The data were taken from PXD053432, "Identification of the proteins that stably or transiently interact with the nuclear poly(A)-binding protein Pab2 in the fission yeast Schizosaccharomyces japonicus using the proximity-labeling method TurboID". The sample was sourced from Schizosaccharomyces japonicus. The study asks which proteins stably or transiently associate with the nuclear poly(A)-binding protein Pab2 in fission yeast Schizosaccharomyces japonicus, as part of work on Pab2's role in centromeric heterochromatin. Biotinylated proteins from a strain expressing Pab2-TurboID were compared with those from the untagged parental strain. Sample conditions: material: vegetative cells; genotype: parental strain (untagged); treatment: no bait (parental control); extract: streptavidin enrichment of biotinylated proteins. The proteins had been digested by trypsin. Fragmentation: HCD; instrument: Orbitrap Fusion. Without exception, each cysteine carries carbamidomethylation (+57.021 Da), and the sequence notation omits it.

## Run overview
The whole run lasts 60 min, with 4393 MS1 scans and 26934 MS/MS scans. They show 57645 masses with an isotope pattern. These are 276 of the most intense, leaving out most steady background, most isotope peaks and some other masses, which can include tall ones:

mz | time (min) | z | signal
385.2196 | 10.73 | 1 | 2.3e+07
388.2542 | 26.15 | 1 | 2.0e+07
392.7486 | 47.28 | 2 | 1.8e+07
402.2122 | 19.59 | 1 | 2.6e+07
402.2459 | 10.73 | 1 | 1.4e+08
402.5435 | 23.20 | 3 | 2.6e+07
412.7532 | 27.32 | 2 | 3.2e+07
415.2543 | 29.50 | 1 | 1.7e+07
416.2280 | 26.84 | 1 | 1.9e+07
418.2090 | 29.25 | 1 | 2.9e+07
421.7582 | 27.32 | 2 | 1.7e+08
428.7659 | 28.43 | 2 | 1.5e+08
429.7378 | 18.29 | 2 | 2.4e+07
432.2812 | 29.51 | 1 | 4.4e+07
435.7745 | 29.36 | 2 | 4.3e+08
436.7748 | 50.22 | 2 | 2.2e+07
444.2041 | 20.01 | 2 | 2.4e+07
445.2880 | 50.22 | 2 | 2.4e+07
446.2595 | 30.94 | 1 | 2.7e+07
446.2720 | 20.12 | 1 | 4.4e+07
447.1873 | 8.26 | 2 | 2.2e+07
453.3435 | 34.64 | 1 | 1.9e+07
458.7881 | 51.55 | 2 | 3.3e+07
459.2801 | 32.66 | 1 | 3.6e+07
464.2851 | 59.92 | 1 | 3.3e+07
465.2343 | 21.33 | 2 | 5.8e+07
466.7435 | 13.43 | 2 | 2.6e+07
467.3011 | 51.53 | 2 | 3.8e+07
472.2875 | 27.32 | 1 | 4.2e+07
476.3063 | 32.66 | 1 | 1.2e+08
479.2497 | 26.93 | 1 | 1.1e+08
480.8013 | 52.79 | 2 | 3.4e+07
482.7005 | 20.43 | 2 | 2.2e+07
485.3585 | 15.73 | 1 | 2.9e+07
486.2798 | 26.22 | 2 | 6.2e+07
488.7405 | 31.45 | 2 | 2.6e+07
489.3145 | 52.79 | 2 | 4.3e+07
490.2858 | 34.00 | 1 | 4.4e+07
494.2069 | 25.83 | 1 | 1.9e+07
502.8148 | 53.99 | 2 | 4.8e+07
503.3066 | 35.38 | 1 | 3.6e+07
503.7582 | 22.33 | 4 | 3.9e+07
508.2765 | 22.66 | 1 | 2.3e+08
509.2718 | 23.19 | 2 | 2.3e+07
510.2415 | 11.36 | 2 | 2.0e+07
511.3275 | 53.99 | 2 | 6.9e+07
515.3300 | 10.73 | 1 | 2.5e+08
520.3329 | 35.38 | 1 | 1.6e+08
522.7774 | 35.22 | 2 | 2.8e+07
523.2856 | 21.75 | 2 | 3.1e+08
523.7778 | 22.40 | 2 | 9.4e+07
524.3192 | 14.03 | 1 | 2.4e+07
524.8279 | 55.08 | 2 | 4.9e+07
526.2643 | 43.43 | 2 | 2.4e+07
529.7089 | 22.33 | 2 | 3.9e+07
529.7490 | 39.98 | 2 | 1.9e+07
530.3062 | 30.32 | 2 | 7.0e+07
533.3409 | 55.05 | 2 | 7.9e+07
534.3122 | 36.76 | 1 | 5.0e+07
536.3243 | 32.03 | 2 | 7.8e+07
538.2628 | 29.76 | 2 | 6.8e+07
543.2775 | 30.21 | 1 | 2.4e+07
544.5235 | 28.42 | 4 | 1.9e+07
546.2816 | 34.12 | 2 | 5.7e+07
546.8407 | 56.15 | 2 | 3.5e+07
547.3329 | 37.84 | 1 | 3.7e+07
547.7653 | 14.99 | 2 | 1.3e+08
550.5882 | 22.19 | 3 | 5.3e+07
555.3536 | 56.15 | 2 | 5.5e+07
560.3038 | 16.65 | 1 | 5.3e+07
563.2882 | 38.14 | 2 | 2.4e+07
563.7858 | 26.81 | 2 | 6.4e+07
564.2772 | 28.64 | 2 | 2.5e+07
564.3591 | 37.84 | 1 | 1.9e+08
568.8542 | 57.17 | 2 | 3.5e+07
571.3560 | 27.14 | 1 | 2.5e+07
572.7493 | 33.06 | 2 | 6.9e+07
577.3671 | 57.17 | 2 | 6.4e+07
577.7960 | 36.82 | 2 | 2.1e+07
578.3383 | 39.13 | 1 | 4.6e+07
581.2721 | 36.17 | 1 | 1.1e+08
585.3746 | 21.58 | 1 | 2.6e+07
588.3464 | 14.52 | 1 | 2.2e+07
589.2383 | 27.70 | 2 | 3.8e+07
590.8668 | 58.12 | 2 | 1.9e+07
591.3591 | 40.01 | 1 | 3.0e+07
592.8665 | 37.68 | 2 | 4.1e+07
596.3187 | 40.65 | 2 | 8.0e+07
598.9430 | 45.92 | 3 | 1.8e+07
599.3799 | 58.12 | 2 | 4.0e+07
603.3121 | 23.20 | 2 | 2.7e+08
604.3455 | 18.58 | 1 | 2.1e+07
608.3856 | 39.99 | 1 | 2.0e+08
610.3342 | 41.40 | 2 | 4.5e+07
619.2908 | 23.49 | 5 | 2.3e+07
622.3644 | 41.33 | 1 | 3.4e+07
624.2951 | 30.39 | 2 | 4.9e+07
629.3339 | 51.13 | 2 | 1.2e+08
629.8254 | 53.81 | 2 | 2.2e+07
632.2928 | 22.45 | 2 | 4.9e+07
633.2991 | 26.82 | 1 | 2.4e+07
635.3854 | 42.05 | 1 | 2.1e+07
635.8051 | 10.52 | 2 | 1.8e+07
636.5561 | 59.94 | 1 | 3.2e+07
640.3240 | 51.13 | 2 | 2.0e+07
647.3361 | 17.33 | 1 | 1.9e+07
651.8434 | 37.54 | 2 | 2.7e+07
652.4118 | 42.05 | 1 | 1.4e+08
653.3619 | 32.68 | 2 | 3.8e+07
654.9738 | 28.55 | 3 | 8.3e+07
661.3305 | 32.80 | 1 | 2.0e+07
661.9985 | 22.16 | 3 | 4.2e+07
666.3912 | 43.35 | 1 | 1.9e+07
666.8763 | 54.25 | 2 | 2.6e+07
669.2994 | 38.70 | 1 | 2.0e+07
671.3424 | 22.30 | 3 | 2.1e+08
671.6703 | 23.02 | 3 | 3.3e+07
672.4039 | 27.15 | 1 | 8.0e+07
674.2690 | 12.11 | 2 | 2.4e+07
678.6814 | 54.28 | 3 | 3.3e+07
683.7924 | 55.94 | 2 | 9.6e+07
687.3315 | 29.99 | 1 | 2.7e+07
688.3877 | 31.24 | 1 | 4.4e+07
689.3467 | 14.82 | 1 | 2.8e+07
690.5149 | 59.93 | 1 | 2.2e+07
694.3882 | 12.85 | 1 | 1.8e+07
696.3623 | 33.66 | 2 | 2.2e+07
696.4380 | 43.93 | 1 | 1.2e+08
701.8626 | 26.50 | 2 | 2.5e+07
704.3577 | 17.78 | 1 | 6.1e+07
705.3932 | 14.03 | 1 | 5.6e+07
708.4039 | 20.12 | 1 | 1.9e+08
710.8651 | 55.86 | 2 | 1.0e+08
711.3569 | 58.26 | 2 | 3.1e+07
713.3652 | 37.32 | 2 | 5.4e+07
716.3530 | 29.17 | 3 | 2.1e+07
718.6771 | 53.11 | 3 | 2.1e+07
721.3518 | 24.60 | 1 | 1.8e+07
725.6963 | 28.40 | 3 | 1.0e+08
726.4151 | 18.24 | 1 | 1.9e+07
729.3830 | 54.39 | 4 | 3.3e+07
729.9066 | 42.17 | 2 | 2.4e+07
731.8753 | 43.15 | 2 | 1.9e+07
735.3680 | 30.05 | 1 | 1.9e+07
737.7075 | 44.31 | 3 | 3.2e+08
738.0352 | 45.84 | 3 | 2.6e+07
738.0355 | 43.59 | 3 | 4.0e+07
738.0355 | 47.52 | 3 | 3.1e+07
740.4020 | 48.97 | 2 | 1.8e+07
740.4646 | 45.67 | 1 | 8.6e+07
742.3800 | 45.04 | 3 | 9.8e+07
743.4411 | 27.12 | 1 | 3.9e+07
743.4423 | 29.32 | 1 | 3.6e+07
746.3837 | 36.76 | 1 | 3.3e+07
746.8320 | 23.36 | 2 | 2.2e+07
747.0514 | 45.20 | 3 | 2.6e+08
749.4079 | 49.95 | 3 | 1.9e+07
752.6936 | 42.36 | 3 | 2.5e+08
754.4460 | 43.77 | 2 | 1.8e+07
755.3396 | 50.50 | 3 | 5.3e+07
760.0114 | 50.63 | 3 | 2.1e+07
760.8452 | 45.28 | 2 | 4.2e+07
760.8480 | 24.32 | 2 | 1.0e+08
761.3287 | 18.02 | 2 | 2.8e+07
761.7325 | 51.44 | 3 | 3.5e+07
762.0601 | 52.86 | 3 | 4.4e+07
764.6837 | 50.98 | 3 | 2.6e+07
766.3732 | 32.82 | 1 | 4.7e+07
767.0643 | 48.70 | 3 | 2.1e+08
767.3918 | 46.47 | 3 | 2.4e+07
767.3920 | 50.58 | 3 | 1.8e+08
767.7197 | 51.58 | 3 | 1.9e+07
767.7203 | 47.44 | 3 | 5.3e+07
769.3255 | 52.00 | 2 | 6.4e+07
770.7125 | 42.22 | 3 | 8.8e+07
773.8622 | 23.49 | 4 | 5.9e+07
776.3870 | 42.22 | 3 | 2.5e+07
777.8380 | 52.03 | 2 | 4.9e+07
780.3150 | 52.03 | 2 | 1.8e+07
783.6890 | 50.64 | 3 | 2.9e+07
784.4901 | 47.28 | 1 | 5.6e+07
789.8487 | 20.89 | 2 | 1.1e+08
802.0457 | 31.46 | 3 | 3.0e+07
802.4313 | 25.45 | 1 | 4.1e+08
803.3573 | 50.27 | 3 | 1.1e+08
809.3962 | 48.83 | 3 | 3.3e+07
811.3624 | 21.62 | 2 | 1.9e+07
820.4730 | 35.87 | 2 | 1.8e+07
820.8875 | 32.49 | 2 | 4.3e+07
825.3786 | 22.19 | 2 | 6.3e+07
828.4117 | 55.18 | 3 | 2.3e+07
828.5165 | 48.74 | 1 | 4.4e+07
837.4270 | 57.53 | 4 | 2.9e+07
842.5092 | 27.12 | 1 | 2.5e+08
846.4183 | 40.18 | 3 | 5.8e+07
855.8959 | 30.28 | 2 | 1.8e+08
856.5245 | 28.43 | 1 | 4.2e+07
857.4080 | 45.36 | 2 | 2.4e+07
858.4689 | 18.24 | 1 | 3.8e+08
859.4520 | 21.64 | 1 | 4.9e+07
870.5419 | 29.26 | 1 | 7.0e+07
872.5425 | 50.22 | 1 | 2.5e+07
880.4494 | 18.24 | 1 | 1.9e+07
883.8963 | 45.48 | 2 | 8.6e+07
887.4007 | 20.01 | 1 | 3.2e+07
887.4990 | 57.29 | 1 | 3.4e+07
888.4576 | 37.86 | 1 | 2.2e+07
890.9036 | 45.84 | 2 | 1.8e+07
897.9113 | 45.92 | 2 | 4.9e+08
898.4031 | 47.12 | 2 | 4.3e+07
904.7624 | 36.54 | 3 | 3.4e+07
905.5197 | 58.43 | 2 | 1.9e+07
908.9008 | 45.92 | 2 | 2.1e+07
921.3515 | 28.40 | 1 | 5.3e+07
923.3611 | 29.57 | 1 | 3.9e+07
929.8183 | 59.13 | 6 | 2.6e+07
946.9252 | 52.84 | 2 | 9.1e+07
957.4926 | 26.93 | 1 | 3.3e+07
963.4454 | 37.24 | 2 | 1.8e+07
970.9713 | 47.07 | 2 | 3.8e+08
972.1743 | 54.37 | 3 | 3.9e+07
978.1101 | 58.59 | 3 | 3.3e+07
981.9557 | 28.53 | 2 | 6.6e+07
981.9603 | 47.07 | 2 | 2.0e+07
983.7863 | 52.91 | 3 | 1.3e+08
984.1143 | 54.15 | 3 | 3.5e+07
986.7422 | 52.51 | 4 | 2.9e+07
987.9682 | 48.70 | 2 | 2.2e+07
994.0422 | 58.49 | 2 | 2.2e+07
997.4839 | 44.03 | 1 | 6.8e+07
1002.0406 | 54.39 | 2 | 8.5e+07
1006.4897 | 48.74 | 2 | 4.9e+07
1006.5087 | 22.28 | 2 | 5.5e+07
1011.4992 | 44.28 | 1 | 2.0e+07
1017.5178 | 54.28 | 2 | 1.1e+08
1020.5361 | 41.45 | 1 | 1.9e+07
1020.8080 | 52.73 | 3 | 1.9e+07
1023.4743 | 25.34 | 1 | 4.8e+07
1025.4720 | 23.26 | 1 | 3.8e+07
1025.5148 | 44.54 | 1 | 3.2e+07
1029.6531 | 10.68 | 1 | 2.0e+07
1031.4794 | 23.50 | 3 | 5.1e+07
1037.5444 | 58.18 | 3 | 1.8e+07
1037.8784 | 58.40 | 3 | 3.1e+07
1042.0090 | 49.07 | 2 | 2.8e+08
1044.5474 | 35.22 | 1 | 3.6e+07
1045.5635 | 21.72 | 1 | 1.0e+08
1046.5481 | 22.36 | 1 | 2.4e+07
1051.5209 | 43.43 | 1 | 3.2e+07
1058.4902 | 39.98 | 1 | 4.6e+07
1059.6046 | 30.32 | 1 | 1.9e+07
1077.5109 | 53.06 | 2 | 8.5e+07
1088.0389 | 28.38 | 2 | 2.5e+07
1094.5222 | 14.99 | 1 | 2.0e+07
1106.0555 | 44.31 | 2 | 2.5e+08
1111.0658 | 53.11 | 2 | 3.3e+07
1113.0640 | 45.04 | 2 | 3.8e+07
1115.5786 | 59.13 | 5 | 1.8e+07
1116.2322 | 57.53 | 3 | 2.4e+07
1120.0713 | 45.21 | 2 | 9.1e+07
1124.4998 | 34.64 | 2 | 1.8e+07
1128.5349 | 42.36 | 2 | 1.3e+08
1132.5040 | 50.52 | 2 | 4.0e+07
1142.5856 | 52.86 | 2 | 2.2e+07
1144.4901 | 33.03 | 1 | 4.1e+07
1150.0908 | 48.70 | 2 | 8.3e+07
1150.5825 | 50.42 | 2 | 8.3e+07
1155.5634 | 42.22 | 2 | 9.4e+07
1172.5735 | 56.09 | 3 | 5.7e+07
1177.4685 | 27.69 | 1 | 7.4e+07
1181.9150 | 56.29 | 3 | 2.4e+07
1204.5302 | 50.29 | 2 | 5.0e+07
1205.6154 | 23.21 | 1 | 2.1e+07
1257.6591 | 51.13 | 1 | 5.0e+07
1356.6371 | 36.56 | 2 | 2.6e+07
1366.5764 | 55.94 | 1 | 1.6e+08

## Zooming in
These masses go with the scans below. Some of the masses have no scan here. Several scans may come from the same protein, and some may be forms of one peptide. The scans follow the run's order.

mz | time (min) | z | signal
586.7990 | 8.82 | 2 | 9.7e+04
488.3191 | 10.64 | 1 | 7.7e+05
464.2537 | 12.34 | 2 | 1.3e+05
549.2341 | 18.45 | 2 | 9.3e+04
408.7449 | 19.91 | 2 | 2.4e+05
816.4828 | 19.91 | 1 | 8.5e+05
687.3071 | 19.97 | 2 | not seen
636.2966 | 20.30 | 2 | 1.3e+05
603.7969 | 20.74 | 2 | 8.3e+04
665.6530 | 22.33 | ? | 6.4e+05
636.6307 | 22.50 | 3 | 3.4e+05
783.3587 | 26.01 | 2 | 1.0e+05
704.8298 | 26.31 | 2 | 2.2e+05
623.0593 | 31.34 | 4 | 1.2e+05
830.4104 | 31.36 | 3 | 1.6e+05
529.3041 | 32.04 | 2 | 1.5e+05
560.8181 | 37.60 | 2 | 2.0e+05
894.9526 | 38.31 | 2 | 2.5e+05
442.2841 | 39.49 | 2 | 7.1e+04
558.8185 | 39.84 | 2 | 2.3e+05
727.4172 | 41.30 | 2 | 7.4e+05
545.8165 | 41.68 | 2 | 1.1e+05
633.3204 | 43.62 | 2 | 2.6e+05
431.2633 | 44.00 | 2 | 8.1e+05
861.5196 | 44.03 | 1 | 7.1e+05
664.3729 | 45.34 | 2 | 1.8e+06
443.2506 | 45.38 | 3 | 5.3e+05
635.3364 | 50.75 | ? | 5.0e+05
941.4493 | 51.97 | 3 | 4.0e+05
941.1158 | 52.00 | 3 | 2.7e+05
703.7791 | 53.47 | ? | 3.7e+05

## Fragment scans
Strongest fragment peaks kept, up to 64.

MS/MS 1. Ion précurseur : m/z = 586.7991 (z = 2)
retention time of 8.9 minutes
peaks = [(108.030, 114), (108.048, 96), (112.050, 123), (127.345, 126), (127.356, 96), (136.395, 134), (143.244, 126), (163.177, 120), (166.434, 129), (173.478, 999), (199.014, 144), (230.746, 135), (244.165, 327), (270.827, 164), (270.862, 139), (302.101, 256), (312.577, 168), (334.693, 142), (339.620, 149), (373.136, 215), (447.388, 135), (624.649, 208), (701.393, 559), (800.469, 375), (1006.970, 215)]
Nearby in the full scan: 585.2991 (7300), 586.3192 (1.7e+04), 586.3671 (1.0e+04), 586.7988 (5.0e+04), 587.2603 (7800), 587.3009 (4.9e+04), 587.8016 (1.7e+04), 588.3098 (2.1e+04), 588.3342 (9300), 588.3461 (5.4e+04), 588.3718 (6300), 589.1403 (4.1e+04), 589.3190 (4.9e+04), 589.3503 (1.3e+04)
Suggested sequence: DEGAVGQGSKPK
P(correct): 0.90
Protein: Phosphoribosylformylglycinamidine synthase (ade3, B6K408)
Fragment matches:
  701.39 y7+
  800.47 y8+
  244.17 y2+
  302.10 b3+
  373.14 b4+

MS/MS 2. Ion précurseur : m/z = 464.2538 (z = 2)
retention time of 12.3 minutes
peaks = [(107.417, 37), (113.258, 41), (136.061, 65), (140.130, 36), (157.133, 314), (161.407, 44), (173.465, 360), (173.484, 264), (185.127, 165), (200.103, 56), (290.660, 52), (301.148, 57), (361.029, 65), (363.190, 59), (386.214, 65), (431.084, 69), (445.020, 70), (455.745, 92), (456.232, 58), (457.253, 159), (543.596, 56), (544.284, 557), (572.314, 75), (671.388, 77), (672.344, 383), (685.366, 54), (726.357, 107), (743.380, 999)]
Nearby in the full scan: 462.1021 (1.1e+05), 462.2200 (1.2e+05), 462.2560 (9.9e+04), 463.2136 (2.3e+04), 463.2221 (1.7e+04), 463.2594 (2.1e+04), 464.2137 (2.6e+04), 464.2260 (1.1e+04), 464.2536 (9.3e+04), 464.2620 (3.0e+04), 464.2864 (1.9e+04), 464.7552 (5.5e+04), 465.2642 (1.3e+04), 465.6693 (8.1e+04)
Suggested sequence: AIAQSAGGPR
P(correct): 0.99
Protein: Tubulin alpha chain (nda2, B6K6P9)
Fragment matches:
  743.38 y8+
  544.28 y6+
  672.34 y7+
  157.13 a2+
  185.13 b2+
  457.25 y5+
  726.36 y8-NH3+
  455.75 precursor-NH3++
  386.21 y4+
  363.19 y8-H2O++
  200.10 int. AQ

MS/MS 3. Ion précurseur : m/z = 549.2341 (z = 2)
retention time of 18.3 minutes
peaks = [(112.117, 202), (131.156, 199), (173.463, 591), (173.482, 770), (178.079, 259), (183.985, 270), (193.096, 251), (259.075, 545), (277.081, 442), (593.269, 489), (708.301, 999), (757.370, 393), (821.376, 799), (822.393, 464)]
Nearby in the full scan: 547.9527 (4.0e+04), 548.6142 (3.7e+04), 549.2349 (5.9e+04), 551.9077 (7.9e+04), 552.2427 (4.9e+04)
Suggested sequence: EM[Oxidation]IDGVM[Oxidation]DR
P(correct): 0.90
Protein: Tubulin alpha chain (nda2, B6K6P9)
Fragment matches:
  708.30 y6+
  821.38 y7+
  259.08 b2-H2O+
  593.27 y5+
  277.08 b2+

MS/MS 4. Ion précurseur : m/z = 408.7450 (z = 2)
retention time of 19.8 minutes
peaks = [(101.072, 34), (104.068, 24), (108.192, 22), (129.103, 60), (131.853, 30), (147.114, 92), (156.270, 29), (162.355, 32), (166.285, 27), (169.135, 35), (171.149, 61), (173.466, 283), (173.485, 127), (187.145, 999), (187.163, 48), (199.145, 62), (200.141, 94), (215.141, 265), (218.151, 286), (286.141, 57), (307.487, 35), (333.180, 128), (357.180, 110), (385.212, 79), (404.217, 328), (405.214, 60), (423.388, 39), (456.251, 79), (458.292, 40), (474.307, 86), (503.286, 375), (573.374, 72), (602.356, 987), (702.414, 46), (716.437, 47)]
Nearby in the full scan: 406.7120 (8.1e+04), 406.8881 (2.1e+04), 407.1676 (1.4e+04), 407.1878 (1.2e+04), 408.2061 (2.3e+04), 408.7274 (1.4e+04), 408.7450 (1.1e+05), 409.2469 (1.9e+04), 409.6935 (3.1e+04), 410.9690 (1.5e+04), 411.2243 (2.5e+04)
Suggested sequence: TLVVADAK
P(correct): 0.99
Protein: 60S ribosomal protein L38 (rpl38b, B6JZN9)
Fragment matches:
  187.15 a2+
  602.36 y6+
  503.29 y5+
  404.22 y4+
  218.15 y2+
  215.14 b2+
  333.18 y3+
  357.18 int. VADA
  200.14 y2-H2O+
  147.11 y1+
  385.21 int. VVAD
  199.15 int. VV
  171.15 int. VV-CO
  129.10 y1-H2O+
  286.14 int. VAD

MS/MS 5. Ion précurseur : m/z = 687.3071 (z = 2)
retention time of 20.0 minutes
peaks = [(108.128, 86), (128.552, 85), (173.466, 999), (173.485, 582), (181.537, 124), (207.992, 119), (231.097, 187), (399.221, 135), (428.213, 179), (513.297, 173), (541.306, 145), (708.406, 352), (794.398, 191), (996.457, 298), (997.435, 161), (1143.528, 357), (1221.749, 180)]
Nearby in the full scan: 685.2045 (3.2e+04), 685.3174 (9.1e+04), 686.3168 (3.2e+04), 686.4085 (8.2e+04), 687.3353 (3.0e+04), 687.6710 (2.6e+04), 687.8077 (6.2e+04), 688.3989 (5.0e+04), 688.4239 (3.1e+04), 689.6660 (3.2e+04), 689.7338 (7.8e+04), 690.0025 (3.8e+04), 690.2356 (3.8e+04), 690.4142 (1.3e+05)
Suggested sequence: TEFSDSTSSGVEK
P(correct): 0.90
Protein: Copper transport protein (ctr4, B6K6B8)
Fragment matches:
  1143.53 y11+
  996.46 y10+
  794.40 y8+
  231.10 b2+

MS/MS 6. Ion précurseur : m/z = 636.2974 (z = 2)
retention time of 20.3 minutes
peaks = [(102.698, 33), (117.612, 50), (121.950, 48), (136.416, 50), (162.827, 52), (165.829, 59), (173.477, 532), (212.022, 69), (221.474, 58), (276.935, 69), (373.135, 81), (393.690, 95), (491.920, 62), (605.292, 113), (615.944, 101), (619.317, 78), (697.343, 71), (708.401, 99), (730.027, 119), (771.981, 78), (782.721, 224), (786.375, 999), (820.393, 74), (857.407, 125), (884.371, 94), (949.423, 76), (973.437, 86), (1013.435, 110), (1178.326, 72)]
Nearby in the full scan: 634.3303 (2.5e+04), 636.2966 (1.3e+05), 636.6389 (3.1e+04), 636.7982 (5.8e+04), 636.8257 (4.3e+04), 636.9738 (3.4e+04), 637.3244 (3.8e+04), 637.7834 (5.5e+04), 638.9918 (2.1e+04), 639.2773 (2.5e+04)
Suggested sequence: LGEDAPGEDNVR
P(correct): 0.90
Protein: Nuclear pore complex associated protein (nro1, B6JZW1)
Fragment matches:
  786.38 y7+
  857.41 y8+
  393.69 y7++
  884.37 b9+
  373.14 int. GEDA

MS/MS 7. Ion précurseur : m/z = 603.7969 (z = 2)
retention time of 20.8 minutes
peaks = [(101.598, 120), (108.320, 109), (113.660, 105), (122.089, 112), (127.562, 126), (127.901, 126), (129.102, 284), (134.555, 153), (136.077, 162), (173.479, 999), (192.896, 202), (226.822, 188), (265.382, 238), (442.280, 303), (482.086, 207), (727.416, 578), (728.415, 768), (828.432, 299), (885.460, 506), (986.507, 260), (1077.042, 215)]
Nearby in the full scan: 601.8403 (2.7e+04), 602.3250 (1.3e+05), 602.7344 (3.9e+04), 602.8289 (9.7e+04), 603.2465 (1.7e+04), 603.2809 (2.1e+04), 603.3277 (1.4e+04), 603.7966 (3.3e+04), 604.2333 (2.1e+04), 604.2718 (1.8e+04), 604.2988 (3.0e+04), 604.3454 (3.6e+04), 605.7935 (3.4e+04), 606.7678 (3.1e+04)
Suggested sequence: GYTGSNNAPLGR
P(correct): 0.90
Protein: RNA helicase (dbp2, B6K0V4)
Fragment matches:
  885.46 y9+
  442.28 y4+
  828.43 y8+
  986.51 y10+
  136.08 immonium Y

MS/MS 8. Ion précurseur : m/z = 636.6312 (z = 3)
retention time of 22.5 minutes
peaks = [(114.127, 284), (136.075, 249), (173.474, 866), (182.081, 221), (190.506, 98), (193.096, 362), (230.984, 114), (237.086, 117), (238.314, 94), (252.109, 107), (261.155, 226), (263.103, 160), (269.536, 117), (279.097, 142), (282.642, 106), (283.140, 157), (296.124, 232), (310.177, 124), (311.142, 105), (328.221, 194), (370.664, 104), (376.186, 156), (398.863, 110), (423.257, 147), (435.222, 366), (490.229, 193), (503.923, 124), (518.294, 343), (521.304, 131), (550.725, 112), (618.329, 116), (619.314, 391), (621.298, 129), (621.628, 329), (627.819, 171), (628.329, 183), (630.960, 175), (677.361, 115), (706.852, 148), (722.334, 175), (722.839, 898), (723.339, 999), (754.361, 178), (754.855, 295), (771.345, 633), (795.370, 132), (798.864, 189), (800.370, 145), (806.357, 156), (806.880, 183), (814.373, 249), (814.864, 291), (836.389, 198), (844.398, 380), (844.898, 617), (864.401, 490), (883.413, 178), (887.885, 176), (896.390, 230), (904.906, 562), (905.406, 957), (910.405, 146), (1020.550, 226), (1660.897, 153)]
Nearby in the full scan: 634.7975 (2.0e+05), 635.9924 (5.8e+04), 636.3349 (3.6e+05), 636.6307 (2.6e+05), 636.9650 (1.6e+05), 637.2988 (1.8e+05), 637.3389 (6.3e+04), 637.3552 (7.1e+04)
Suggested sequence: no confident match

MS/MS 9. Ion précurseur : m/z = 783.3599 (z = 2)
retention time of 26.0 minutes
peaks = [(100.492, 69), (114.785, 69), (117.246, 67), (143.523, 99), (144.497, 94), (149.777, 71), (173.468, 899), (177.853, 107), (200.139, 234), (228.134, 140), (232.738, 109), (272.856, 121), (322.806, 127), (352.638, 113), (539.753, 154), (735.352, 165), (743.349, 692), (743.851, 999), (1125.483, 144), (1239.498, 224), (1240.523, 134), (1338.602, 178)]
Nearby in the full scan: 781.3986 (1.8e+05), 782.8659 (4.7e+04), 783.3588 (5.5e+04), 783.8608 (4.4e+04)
Suggested sequence: NIVDCTGAGDVETSK
P(correct): 0.60
Protein: tripeptidyl-peptidase II (tpp2, B6K851), if the peptide is right
Fragment matches:
  200.14 a2+
  1239.50 y12+
  1338.60 y13+
  735.35 y7+
  228.13 b2+

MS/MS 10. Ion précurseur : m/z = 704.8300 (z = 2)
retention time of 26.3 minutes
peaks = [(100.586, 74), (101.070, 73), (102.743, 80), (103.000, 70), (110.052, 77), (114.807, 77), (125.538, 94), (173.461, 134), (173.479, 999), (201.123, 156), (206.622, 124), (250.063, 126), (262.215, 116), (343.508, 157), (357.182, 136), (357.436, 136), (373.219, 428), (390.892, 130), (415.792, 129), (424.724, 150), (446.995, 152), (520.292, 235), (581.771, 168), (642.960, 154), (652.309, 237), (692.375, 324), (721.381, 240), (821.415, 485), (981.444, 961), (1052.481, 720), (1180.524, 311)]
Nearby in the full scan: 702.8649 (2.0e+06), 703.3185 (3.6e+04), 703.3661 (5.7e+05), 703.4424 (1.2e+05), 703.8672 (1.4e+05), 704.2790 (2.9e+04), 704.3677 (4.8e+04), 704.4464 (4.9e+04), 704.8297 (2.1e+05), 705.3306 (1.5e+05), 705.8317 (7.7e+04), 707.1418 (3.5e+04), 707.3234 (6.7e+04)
Suggested sequence: VEQACETAFPTR
P(correct): 0.99
Protein: Squalene synthase (erg9, B6K101)
Fragment matches:
  981.44 y8+
  1052.48 y9+
  821.42 y7+
  373.22 y3+
  692.38 y6+
  1180.52 y10+
  520.29 y4+
  581.77 y10-H2O++
  201.12 a2+
  357.18 b3+
  101.07 immonium Q

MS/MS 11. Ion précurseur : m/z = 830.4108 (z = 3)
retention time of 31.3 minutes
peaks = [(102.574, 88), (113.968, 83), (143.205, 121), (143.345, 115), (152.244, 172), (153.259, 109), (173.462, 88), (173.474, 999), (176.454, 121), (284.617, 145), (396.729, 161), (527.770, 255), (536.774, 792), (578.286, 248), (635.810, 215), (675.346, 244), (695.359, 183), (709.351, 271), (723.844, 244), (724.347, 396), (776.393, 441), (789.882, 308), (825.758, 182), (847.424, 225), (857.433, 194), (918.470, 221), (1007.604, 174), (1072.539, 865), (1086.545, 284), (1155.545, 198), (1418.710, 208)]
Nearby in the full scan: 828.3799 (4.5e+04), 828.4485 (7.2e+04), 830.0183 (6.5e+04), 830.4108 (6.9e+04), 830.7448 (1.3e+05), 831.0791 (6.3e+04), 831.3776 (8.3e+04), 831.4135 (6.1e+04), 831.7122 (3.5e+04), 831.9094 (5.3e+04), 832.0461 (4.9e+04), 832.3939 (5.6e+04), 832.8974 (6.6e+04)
Suggested sequence: VETHNHPTAVSPFPGAATGSGGEIR
P(correct): 0.90
Protein: Phosphoribosylformylglycinamidine synthase (ade3, B6K408)
Fragment matches:
  1072.54 y12+
  536.77 y12++
  776.39 y8+
  1086.55 b10+
  709.35 b13++
  527.77 y12-H2O++
  578.29 b11-H2O++
  675.35 y7+
  847.42 y9+
  918.47 y10+
  635.81 b12++
  1155.55 b11-H2O+
  857.43 b17++

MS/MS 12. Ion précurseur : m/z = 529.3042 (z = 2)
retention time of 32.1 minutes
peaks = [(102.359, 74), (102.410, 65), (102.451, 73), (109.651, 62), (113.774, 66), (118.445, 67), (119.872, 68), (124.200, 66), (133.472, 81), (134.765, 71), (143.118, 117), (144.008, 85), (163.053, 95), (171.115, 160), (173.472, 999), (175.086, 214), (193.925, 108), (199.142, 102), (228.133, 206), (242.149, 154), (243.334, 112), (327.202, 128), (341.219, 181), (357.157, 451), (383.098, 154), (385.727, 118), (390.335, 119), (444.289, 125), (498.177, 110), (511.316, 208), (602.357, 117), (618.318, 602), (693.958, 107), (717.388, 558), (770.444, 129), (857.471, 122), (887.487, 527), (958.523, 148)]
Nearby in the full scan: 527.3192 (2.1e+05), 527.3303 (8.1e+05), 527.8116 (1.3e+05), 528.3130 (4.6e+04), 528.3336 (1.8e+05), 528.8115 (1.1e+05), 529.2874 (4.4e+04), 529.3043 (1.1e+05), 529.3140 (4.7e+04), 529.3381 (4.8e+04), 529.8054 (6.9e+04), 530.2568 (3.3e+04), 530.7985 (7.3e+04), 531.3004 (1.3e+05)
Suggested sequence: VAGLVGEGLSR
P(correct): 0.99
Protein: Squalene synthase (erg9, B6K101)
Fragment matches:
  618.32 y6+
  717.39 y7+
  887.49 y9+
  228.13 b3+
  341.22 b4+
  171.12 b2+
  242.15 int. AGL
  958.52 y10+
  327.20 int. GLVG
  143.12 a2+

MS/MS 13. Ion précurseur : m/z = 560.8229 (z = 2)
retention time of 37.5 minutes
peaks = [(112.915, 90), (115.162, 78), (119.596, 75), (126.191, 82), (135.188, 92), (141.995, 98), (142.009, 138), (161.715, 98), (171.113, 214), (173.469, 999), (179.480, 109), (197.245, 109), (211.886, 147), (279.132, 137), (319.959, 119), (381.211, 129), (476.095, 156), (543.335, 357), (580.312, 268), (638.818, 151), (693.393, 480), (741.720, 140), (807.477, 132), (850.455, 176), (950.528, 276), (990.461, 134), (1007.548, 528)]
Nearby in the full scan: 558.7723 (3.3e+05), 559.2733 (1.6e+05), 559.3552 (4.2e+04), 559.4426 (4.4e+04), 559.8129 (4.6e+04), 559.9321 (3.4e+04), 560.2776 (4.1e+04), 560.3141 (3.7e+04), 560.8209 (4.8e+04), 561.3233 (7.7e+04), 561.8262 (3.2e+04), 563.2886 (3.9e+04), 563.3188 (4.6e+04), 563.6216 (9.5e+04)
Suggested sequence: LGGSILAQAYK
P(correct): 0.90
Protein: Phosphoribosylformylglycinamidine synthase (ade3, B6K408)
Fragment matches:
  1007.55 y10+
  693.39 y6+
  950.53 y9+
  580.31 y5+
  171.11 b2+
  381.21 y3+

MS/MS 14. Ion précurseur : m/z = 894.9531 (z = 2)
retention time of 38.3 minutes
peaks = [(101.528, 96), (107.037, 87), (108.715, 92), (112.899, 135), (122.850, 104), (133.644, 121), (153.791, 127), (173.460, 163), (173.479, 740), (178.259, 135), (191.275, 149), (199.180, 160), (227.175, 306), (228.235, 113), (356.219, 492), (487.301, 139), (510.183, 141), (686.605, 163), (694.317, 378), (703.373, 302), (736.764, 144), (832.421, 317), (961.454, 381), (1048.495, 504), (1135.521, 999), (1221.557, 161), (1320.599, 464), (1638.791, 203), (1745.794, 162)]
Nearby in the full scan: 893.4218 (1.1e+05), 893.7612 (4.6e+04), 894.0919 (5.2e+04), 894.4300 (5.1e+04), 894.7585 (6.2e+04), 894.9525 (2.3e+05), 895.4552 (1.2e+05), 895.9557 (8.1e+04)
Suggested sequence: ILELGQSSEETDAQLR
P(correct): 0.99
Protein: Uncharacterized protein (dhm1, B6JYY9)
Fragment matches:
  1135.52 y10+
  1048.50 y9+
  356.22 b3+
  1320.60 y12+
  961.45 y8+
  832.42 y7+
  227.18 b2+
  703.37 y6+
  199.18 a2+
  487.30 y4+

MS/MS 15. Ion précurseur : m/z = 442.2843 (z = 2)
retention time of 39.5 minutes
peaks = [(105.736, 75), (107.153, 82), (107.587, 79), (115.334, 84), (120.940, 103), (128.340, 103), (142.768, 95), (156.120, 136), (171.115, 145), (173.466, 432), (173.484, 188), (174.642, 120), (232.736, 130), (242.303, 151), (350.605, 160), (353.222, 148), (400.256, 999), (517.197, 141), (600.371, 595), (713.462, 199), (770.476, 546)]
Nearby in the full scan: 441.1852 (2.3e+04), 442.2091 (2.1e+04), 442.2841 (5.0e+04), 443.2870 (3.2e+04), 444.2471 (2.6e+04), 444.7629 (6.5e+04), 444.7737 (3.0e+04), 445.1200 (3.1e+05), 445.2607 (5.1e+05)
Suggested sequence: LGISIPVGK
P(correct): 0.99
Protein: Phosphoribosylformylglycinamidine synthase (ade3, B6K408)
Fragment matches:
  400.26 y4+
  600.37 y6+
  770.48 y8+
  713.46 y7+
  353.22 b4-H2O+
  171.12 b2+

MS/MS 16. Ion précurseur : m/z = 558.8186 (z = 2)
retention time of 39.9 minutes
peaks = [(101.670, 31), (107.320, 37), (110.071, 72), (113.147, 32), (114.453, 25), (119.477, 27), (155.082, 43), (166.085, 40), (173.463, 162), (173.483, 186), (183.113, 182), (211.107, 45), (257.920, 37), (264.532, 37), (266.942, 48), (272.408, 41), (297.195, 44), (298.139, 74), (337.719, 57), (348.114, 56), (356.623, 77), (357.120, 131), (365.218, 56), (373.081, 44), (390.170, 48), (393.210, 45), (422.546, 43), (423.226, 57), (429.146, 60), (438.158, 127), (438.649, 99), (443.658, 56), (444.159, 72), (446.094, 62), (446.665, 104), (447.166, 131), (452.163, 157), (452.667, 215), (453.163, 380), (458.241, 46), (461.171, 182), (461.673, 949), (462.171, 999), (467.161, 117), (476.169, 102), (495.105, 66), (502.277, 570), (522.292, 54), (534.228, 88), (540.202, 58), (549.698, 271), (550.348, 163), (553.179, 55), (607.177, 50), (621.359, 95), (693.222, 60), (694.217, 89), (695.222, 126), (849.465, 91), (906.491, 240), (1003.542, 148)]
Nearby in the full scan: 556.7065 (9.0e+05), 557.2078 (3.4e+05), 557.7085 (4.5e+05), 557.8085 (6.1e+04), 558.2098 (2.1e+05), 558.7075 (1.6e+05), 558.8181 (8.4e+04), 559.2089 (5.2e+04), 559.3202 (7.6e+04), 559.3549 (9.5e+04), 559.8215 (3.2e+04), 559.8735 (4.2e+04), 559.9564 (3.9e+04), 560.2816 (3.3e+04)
Suggested sequence: IPGEVVVFEK
P(correct): 0.99
Protein: Nucleoporin Nup189 (nup189, B6K3V7)
Fragment matches:
  502.28 y9++
  906.49 y8+
  1003.54 y9+
  621.36 y5+
  849.47 y7+
  423.23 y3+
  522.29 y4+

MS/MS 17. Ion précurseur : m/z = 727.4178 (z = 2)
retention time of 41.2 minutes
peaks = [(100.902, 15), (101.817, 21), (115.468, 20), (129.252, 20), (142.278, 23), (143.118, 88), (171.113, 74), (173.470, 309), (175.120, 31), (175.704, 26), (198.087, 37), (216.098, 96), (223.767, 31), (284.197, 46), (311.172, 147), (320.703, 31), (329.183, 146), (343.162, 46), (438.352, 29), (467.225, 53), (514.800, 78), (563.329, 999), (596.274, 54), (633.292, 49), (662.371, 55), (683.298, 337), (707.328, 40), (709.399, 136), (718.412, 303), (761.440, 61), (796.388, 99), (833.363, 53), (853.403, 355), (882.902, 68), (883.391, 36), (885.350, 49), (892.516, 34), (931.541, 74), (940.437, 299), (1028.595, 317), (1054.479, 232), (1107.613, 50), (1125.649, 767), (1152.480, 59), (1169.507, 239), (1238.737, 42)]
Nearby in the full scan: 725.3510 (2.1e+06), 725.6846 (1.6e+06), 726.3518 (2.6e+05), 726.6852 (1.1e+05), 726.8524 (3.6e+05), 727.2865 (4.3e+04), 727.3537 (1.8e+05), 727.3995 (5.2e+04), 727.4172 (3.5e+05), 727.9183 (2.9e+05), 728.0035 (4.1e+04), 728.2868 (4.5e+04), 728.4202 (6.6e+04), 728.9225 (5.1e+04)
Suggested sequence: QSLPPGLVVTEVSK
P(correct): 0.90
Protein: 60S ribosomal protein L38 (rpl38b, B6JZN9)
Fragment matches:
  563.33 y11++
  1125.65 y11+
  1028.60 y10+
  718.41 precursor-H2O++
  311.17 b3-H2O+
  329.18 b3+
  216.10 b2+
  143.12 int. GL-CO
  514.80 y10++
  931.54 y9+
  171.11 int. GL
  761.44 y7+
  662.37 y6+
  1238.74 y12+
  198.09 b2-H2O+

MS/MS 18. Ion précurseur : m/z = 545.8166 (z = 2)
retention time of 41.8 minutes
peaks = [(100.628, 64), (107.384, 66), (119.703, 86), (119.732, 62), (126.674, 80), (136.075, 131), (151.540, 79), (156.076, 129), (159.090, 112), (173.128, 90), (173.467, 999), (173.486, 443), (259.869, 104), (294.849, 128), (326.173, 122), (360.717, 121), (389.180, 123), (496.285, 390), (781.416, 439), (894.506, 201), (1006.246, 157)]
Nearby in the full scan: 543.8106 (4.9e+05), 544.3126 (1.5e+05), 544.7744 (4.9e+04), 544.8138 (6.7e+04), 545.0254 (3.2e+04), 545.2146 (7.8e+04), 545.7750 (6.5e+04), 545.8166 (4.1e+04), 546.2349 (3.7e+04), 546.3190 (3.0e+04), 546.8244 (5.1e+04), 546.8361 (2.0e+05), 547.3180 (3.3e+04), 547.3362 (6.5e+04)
Suggested sequence: VPLDAVQLVH
P(correct): 0.85
Protein: glutamate-5-semialdehyde dehydrogenase (pro1, B6JW88)
Fragment matches:
  781.42 y7+
  496.29 b5+
  894.51 y8+
  156.08 y1+
  326.17 int. PLD

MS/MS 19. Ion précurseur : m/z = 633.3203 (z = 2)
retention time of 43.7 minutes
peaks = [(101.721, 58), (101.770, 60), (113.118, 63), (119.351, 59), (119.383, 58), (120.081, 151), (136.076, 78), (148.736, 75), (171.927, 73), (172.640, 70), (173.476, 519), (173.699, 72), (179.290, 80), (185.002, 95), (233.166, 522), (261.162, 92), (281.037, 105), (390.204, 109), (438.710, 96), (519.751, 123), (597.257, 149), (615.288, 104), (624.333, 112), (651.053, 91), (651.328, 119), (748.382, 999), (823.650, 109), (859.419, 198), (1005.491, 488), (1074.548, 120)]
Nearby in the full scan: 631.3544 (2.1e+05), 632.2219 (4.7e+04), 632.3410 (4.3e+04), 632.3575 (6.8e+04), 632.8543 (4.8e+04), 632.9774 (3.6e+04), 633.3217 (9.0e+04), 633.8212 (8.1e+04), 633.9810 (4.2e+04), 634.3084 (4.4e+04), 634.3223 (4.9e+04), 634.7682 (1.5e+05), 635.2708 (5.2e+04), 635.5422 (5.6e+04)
Suggested sequence: FIEQPGWNFK
P(correct): 0.80
Protein: Squalene synthase (erg9, B6K101), if the peptide is right
Fragment matches:
  748.38 y6+
  233.17 a2+
  1005.49 y8+
  859.42 y7-NH3+
  120.08 immonium F
  651.33 y5+
  390.20 b3+
  261.16 b2+

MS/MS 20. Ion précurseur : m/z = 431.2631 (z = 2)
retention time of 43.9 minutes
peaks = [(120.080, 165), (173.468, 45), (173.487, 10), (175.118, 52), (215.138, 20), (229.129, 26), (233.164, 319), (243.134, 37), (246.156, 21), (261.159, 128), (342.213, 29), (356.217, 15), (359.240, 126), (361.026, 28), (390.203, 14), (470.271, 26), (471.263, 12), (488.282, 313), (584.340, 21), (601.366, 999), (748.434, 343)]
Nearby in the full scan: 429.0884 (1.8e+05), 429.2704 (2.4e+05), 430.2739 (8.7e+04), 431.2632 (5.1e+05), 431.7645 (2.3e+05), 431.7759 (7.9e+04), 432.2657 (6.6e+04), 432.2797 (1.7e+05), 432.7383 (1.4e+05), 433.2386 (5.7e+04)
Suggested sequence: LFLEIAR
P(correct): 0.99
Protein: 60S ribosomal protein L38 (rpl38b, B6JZN9)
Fragment matches:
  601.37 y5+
  748.43 y6+
  233.16 a2+
  488.28 y4+
  120.08 immonium F
  261.16 b2+
  359.24 y3+
  175.12 y1+
  243.13 int. LE
  342.21 y3-NH3+
  229.13 y2-NH3+
  470.27 y4-H2O+
  246.16 y2+
  584.34 y5-NH3+
  215.14 int. LE-CO
  356.22 int. LEI
  390.20 int. FLE

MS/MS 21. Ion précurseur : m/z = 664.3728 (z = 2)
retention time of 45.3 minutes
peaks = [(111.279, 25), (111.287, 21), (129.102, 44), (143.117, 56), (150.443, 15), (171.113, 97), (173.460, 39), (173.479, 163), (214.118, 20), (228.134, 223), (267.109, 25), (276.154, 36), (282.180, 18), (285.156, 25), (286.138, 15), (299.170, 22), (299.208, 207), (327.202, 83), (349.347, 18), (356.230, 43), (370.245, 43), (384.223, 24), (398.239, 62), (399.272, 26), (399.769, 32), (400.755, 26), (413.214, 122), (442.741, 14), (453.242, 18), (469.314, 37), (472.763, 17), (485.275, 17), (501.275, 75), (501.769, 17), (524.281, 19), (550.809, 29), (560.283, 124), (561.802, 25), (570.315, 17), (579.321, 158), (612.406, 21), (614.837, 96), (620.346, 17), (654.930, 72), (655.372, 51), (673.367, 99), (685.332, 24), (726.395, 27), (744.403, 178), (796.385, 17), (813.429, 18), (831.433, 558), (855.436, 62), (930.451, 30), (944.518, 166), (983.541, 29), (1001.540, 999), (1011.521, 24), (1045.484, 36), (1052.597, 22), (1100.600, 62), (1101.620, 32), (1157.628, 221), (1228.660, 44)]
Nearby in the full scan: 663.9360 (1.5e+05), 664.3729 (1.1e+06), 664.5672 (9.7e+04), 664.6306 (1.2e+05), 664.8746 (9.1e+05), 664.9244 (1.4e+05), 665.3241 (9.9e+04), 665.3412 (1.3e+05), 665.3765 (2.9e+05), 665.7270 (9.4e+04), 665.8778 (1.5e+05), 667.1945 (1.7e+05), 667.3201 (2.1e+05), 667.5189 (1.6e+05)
Suggested sequence: VAGVGLSALFHEK
P(correct): 0.99
Protein: 40S ribosomal protein S23 (rps23a, B6JYH0)
Fragment matches:
  1001.54 y9+
  831.43 y7+
  228.13 b3+
  1157.63 y11+
  299.21 a4+
  744.40 y6+
  944.52 y8+
  579.32 y11++
  560.28 y4+
  413.21 y3+
  673.37 y5+
  171.11 b2+
  614.84 y12++
  327.20 b4+
  501.28 y9++
  1100.60 y10+
  143.12 a2+
  655.37 b8+
  129.10 y1-H2O+
  1228.66 y12+
  356.23 a5+
  276.15 y2+
  550.81 y10++
  726.40 y6-H2O+
  267.11 int. HE
  285.16 int. AGVG
  384.22 b5+
  1052.60 b11+
  214.12 int. GVG
  813.43 y7-H2O+
  472.76 y8++
  570.32 y11-H2O++

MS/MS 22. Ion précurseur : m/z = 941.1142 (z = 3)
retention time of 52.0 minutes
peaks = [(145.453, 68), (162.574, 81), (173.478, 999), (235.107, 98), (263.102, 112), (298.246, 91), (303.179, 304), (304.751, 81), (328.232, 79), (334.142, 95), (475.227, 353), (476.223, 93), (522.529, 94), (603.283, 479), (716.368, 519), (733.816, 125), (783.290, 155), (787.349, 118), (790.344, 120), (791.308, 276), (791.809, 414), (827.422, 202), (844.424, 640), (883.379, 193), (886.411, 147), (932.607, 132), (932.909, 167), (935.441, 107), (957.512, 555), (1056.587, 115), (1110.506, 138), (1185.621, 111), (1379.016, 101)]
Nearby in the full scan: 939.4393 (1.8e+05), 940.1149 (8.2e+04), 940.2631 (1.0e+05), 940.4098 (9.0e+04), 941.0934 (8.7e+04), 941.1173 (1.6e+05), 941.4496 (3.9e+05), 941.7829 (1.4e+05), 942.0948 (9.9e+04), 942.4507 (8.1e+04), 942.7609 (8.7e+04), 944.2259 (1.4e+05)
Suggested sequence: DFACN[Deamidated]GTIVKDDELGEVIQLQGDQR
P(correct): 0.85
Protein: Translation initiation factor eIF1 (sui1, B6JZS8)
Fragment matches:
  844.42 y7+
  957.51 y8+
  716.37 y6+
  603.28 y5+
  475.23 y4+
  303.18 y2+
  883.38 b16++
  932.91 b17++
  733.82 b13++
  790.34 b14++
  1056.59 y9+
  263.10 b2+
  1185.62 y10+
  935.44 precursor-NH3+++
  235.11 a2+
  334.14 b3+

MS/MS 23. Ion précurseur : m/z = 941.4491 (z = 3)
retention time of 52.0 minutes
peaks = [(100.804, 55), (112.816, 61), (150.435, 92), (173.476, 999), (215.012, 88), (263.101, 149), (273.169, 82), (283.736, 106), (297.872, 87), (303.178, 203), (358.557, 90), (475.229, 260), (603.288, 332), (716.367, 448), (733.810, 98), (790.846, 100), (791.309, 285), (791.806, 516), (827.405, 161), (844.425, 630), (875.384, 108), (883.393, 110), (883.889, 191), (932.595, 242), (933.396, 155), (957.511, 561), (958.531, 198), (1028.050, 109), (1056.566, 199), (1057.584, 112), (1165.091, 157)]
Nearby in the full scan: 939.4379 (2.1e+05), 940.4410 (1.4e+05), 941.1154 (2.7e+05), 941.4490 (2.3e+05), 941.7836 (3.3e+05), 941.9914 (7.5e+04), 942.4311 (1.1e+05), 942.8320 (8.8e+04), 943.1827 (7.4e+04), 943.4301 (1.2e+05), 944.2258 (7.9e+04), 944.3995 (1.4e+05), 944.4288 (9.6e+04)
Suggested sequence: DFACN[Deamidated]GTIVKDDELGEVIQLQGDQR selected as M+1
P(correct): 0.90
Protein: Translation initiation factor eIF1 (sui1, B6JZS8)
Fragment matches:
  844.43 y7+
  957.51 y8+
  716.37 y6+
  603.29 y5+
  475.23 y4+
  303.18 y2+
  1056.57 y9+
  883.89 b16++ M+1
  827.41 y7-NH3+
  263.10 b2+
  883.39 b16++
  1028.05 y18++
  733.81 b13++

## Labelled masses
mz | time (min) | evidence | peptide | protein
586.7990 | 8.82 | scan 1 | DEGAVGQGSKPK | ade3
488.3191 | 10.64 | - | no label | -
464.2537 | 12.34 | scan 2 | AIAQSAGGPR | nda2
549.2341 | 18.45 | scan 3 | EM[Oxidation]IDGVM[Oxidation]DR | nda2
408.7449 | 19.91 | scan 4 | TLVVADAK | rpl38b
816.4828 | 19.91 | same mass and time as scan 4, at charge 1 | TLVVADAK | rpl38b
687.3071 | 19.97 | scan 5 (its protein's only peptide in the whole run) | TEFSDSTSSGVEK | ctr4 (rests on one peptide)
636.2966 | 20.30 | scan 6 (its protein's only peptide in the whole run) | LGEDAPGEDNVR | nro1 (rests on one peptide)
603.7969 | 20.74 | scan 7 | GYTGSNNAPLGR | dbp2
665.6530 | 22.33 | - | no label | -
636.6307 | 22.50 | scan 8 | no label | -
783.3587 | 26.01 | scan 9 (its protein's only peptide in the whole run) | NIVDCTGAGDVETSK (uncertain) | tpp2, if the peptide is right (rests on one peptide)
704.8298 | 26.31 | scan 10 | VEQACETAFPTR | erg9
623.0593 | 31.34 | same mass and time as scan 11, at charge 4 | VETHNHPTAVSPFPGAATGSGGEIR | ade3
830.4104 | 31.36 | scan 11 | VETHNHPTAVSPFPGAATGSGGEIR | ade3
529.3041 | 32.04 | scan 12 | VAGLVGEGLSR | erg9
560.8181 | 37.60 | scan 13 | LGGSILAQAYK | ade3
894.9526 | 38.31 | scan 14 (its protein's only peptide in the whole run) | ILELGQSSEETDAQLR | dhm1 (rests on one peptide)
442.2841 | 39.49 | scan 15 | LGISIPVGK | ade3
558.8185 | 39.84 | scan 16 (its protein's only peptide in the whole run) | IPGEVVVFEK | nup189 (rests on one peptide)
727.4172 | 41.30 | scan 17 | QSLPPGLVVTEVSK | rpl38b
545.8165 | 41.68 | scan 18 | VPLDAVQLVH | pro1
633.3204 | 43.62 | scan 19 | FIEQPGWNFK (uncertain) | erg9, if the peptide is right
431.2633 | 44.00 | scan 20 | LFLEIAR | rpl38b
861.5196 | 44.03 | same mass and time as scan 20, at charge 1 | LFLEIAR | rpl38b
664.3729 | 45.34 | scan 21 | VAGVGLSALFHEK | rps23a
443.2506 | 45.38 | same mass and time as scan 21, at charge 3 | VAGVGLSALFHEK | rps23a
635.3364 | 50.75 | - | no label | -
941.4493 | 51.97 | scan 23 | DFACN[Deamidated]GTIVKDDELGEVIQLQGDQR selected as M+1 | sui1
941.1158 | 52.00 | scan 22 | DFACN[Deamidated]GTIVKDDELGEVIQLQGDQR | sui1
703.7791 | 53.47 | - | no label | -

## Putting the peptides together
- Scans 1, 11, 13 and 15: 4 peptides of Phosphoribosylformylglycinamidine synthase (ade3, B6K408). These scans cover residues 300-336, 787-795 and 861-871 of its 1325 residues.
- Scans 2 and 3: 2 peptides of Tubulin alpha chain (nda2, B6K6P9). These scans cover residues 40-49 and 117-125 of its 456 residues.
- Scans 4, 17 and 20: 3 peptides of 60S ribosomal protein L38 (rpl38b, B6JZN9). These scans cover residues 10-16, 45-52 and 59-72 of its 75 residues.
- Scans 10 and 12: 2 peptides of Squalene synthase (erg9, B6K101). These scans cover residues 179-189 and 369-380 of its 467 residues. Scan 19 may belong here too.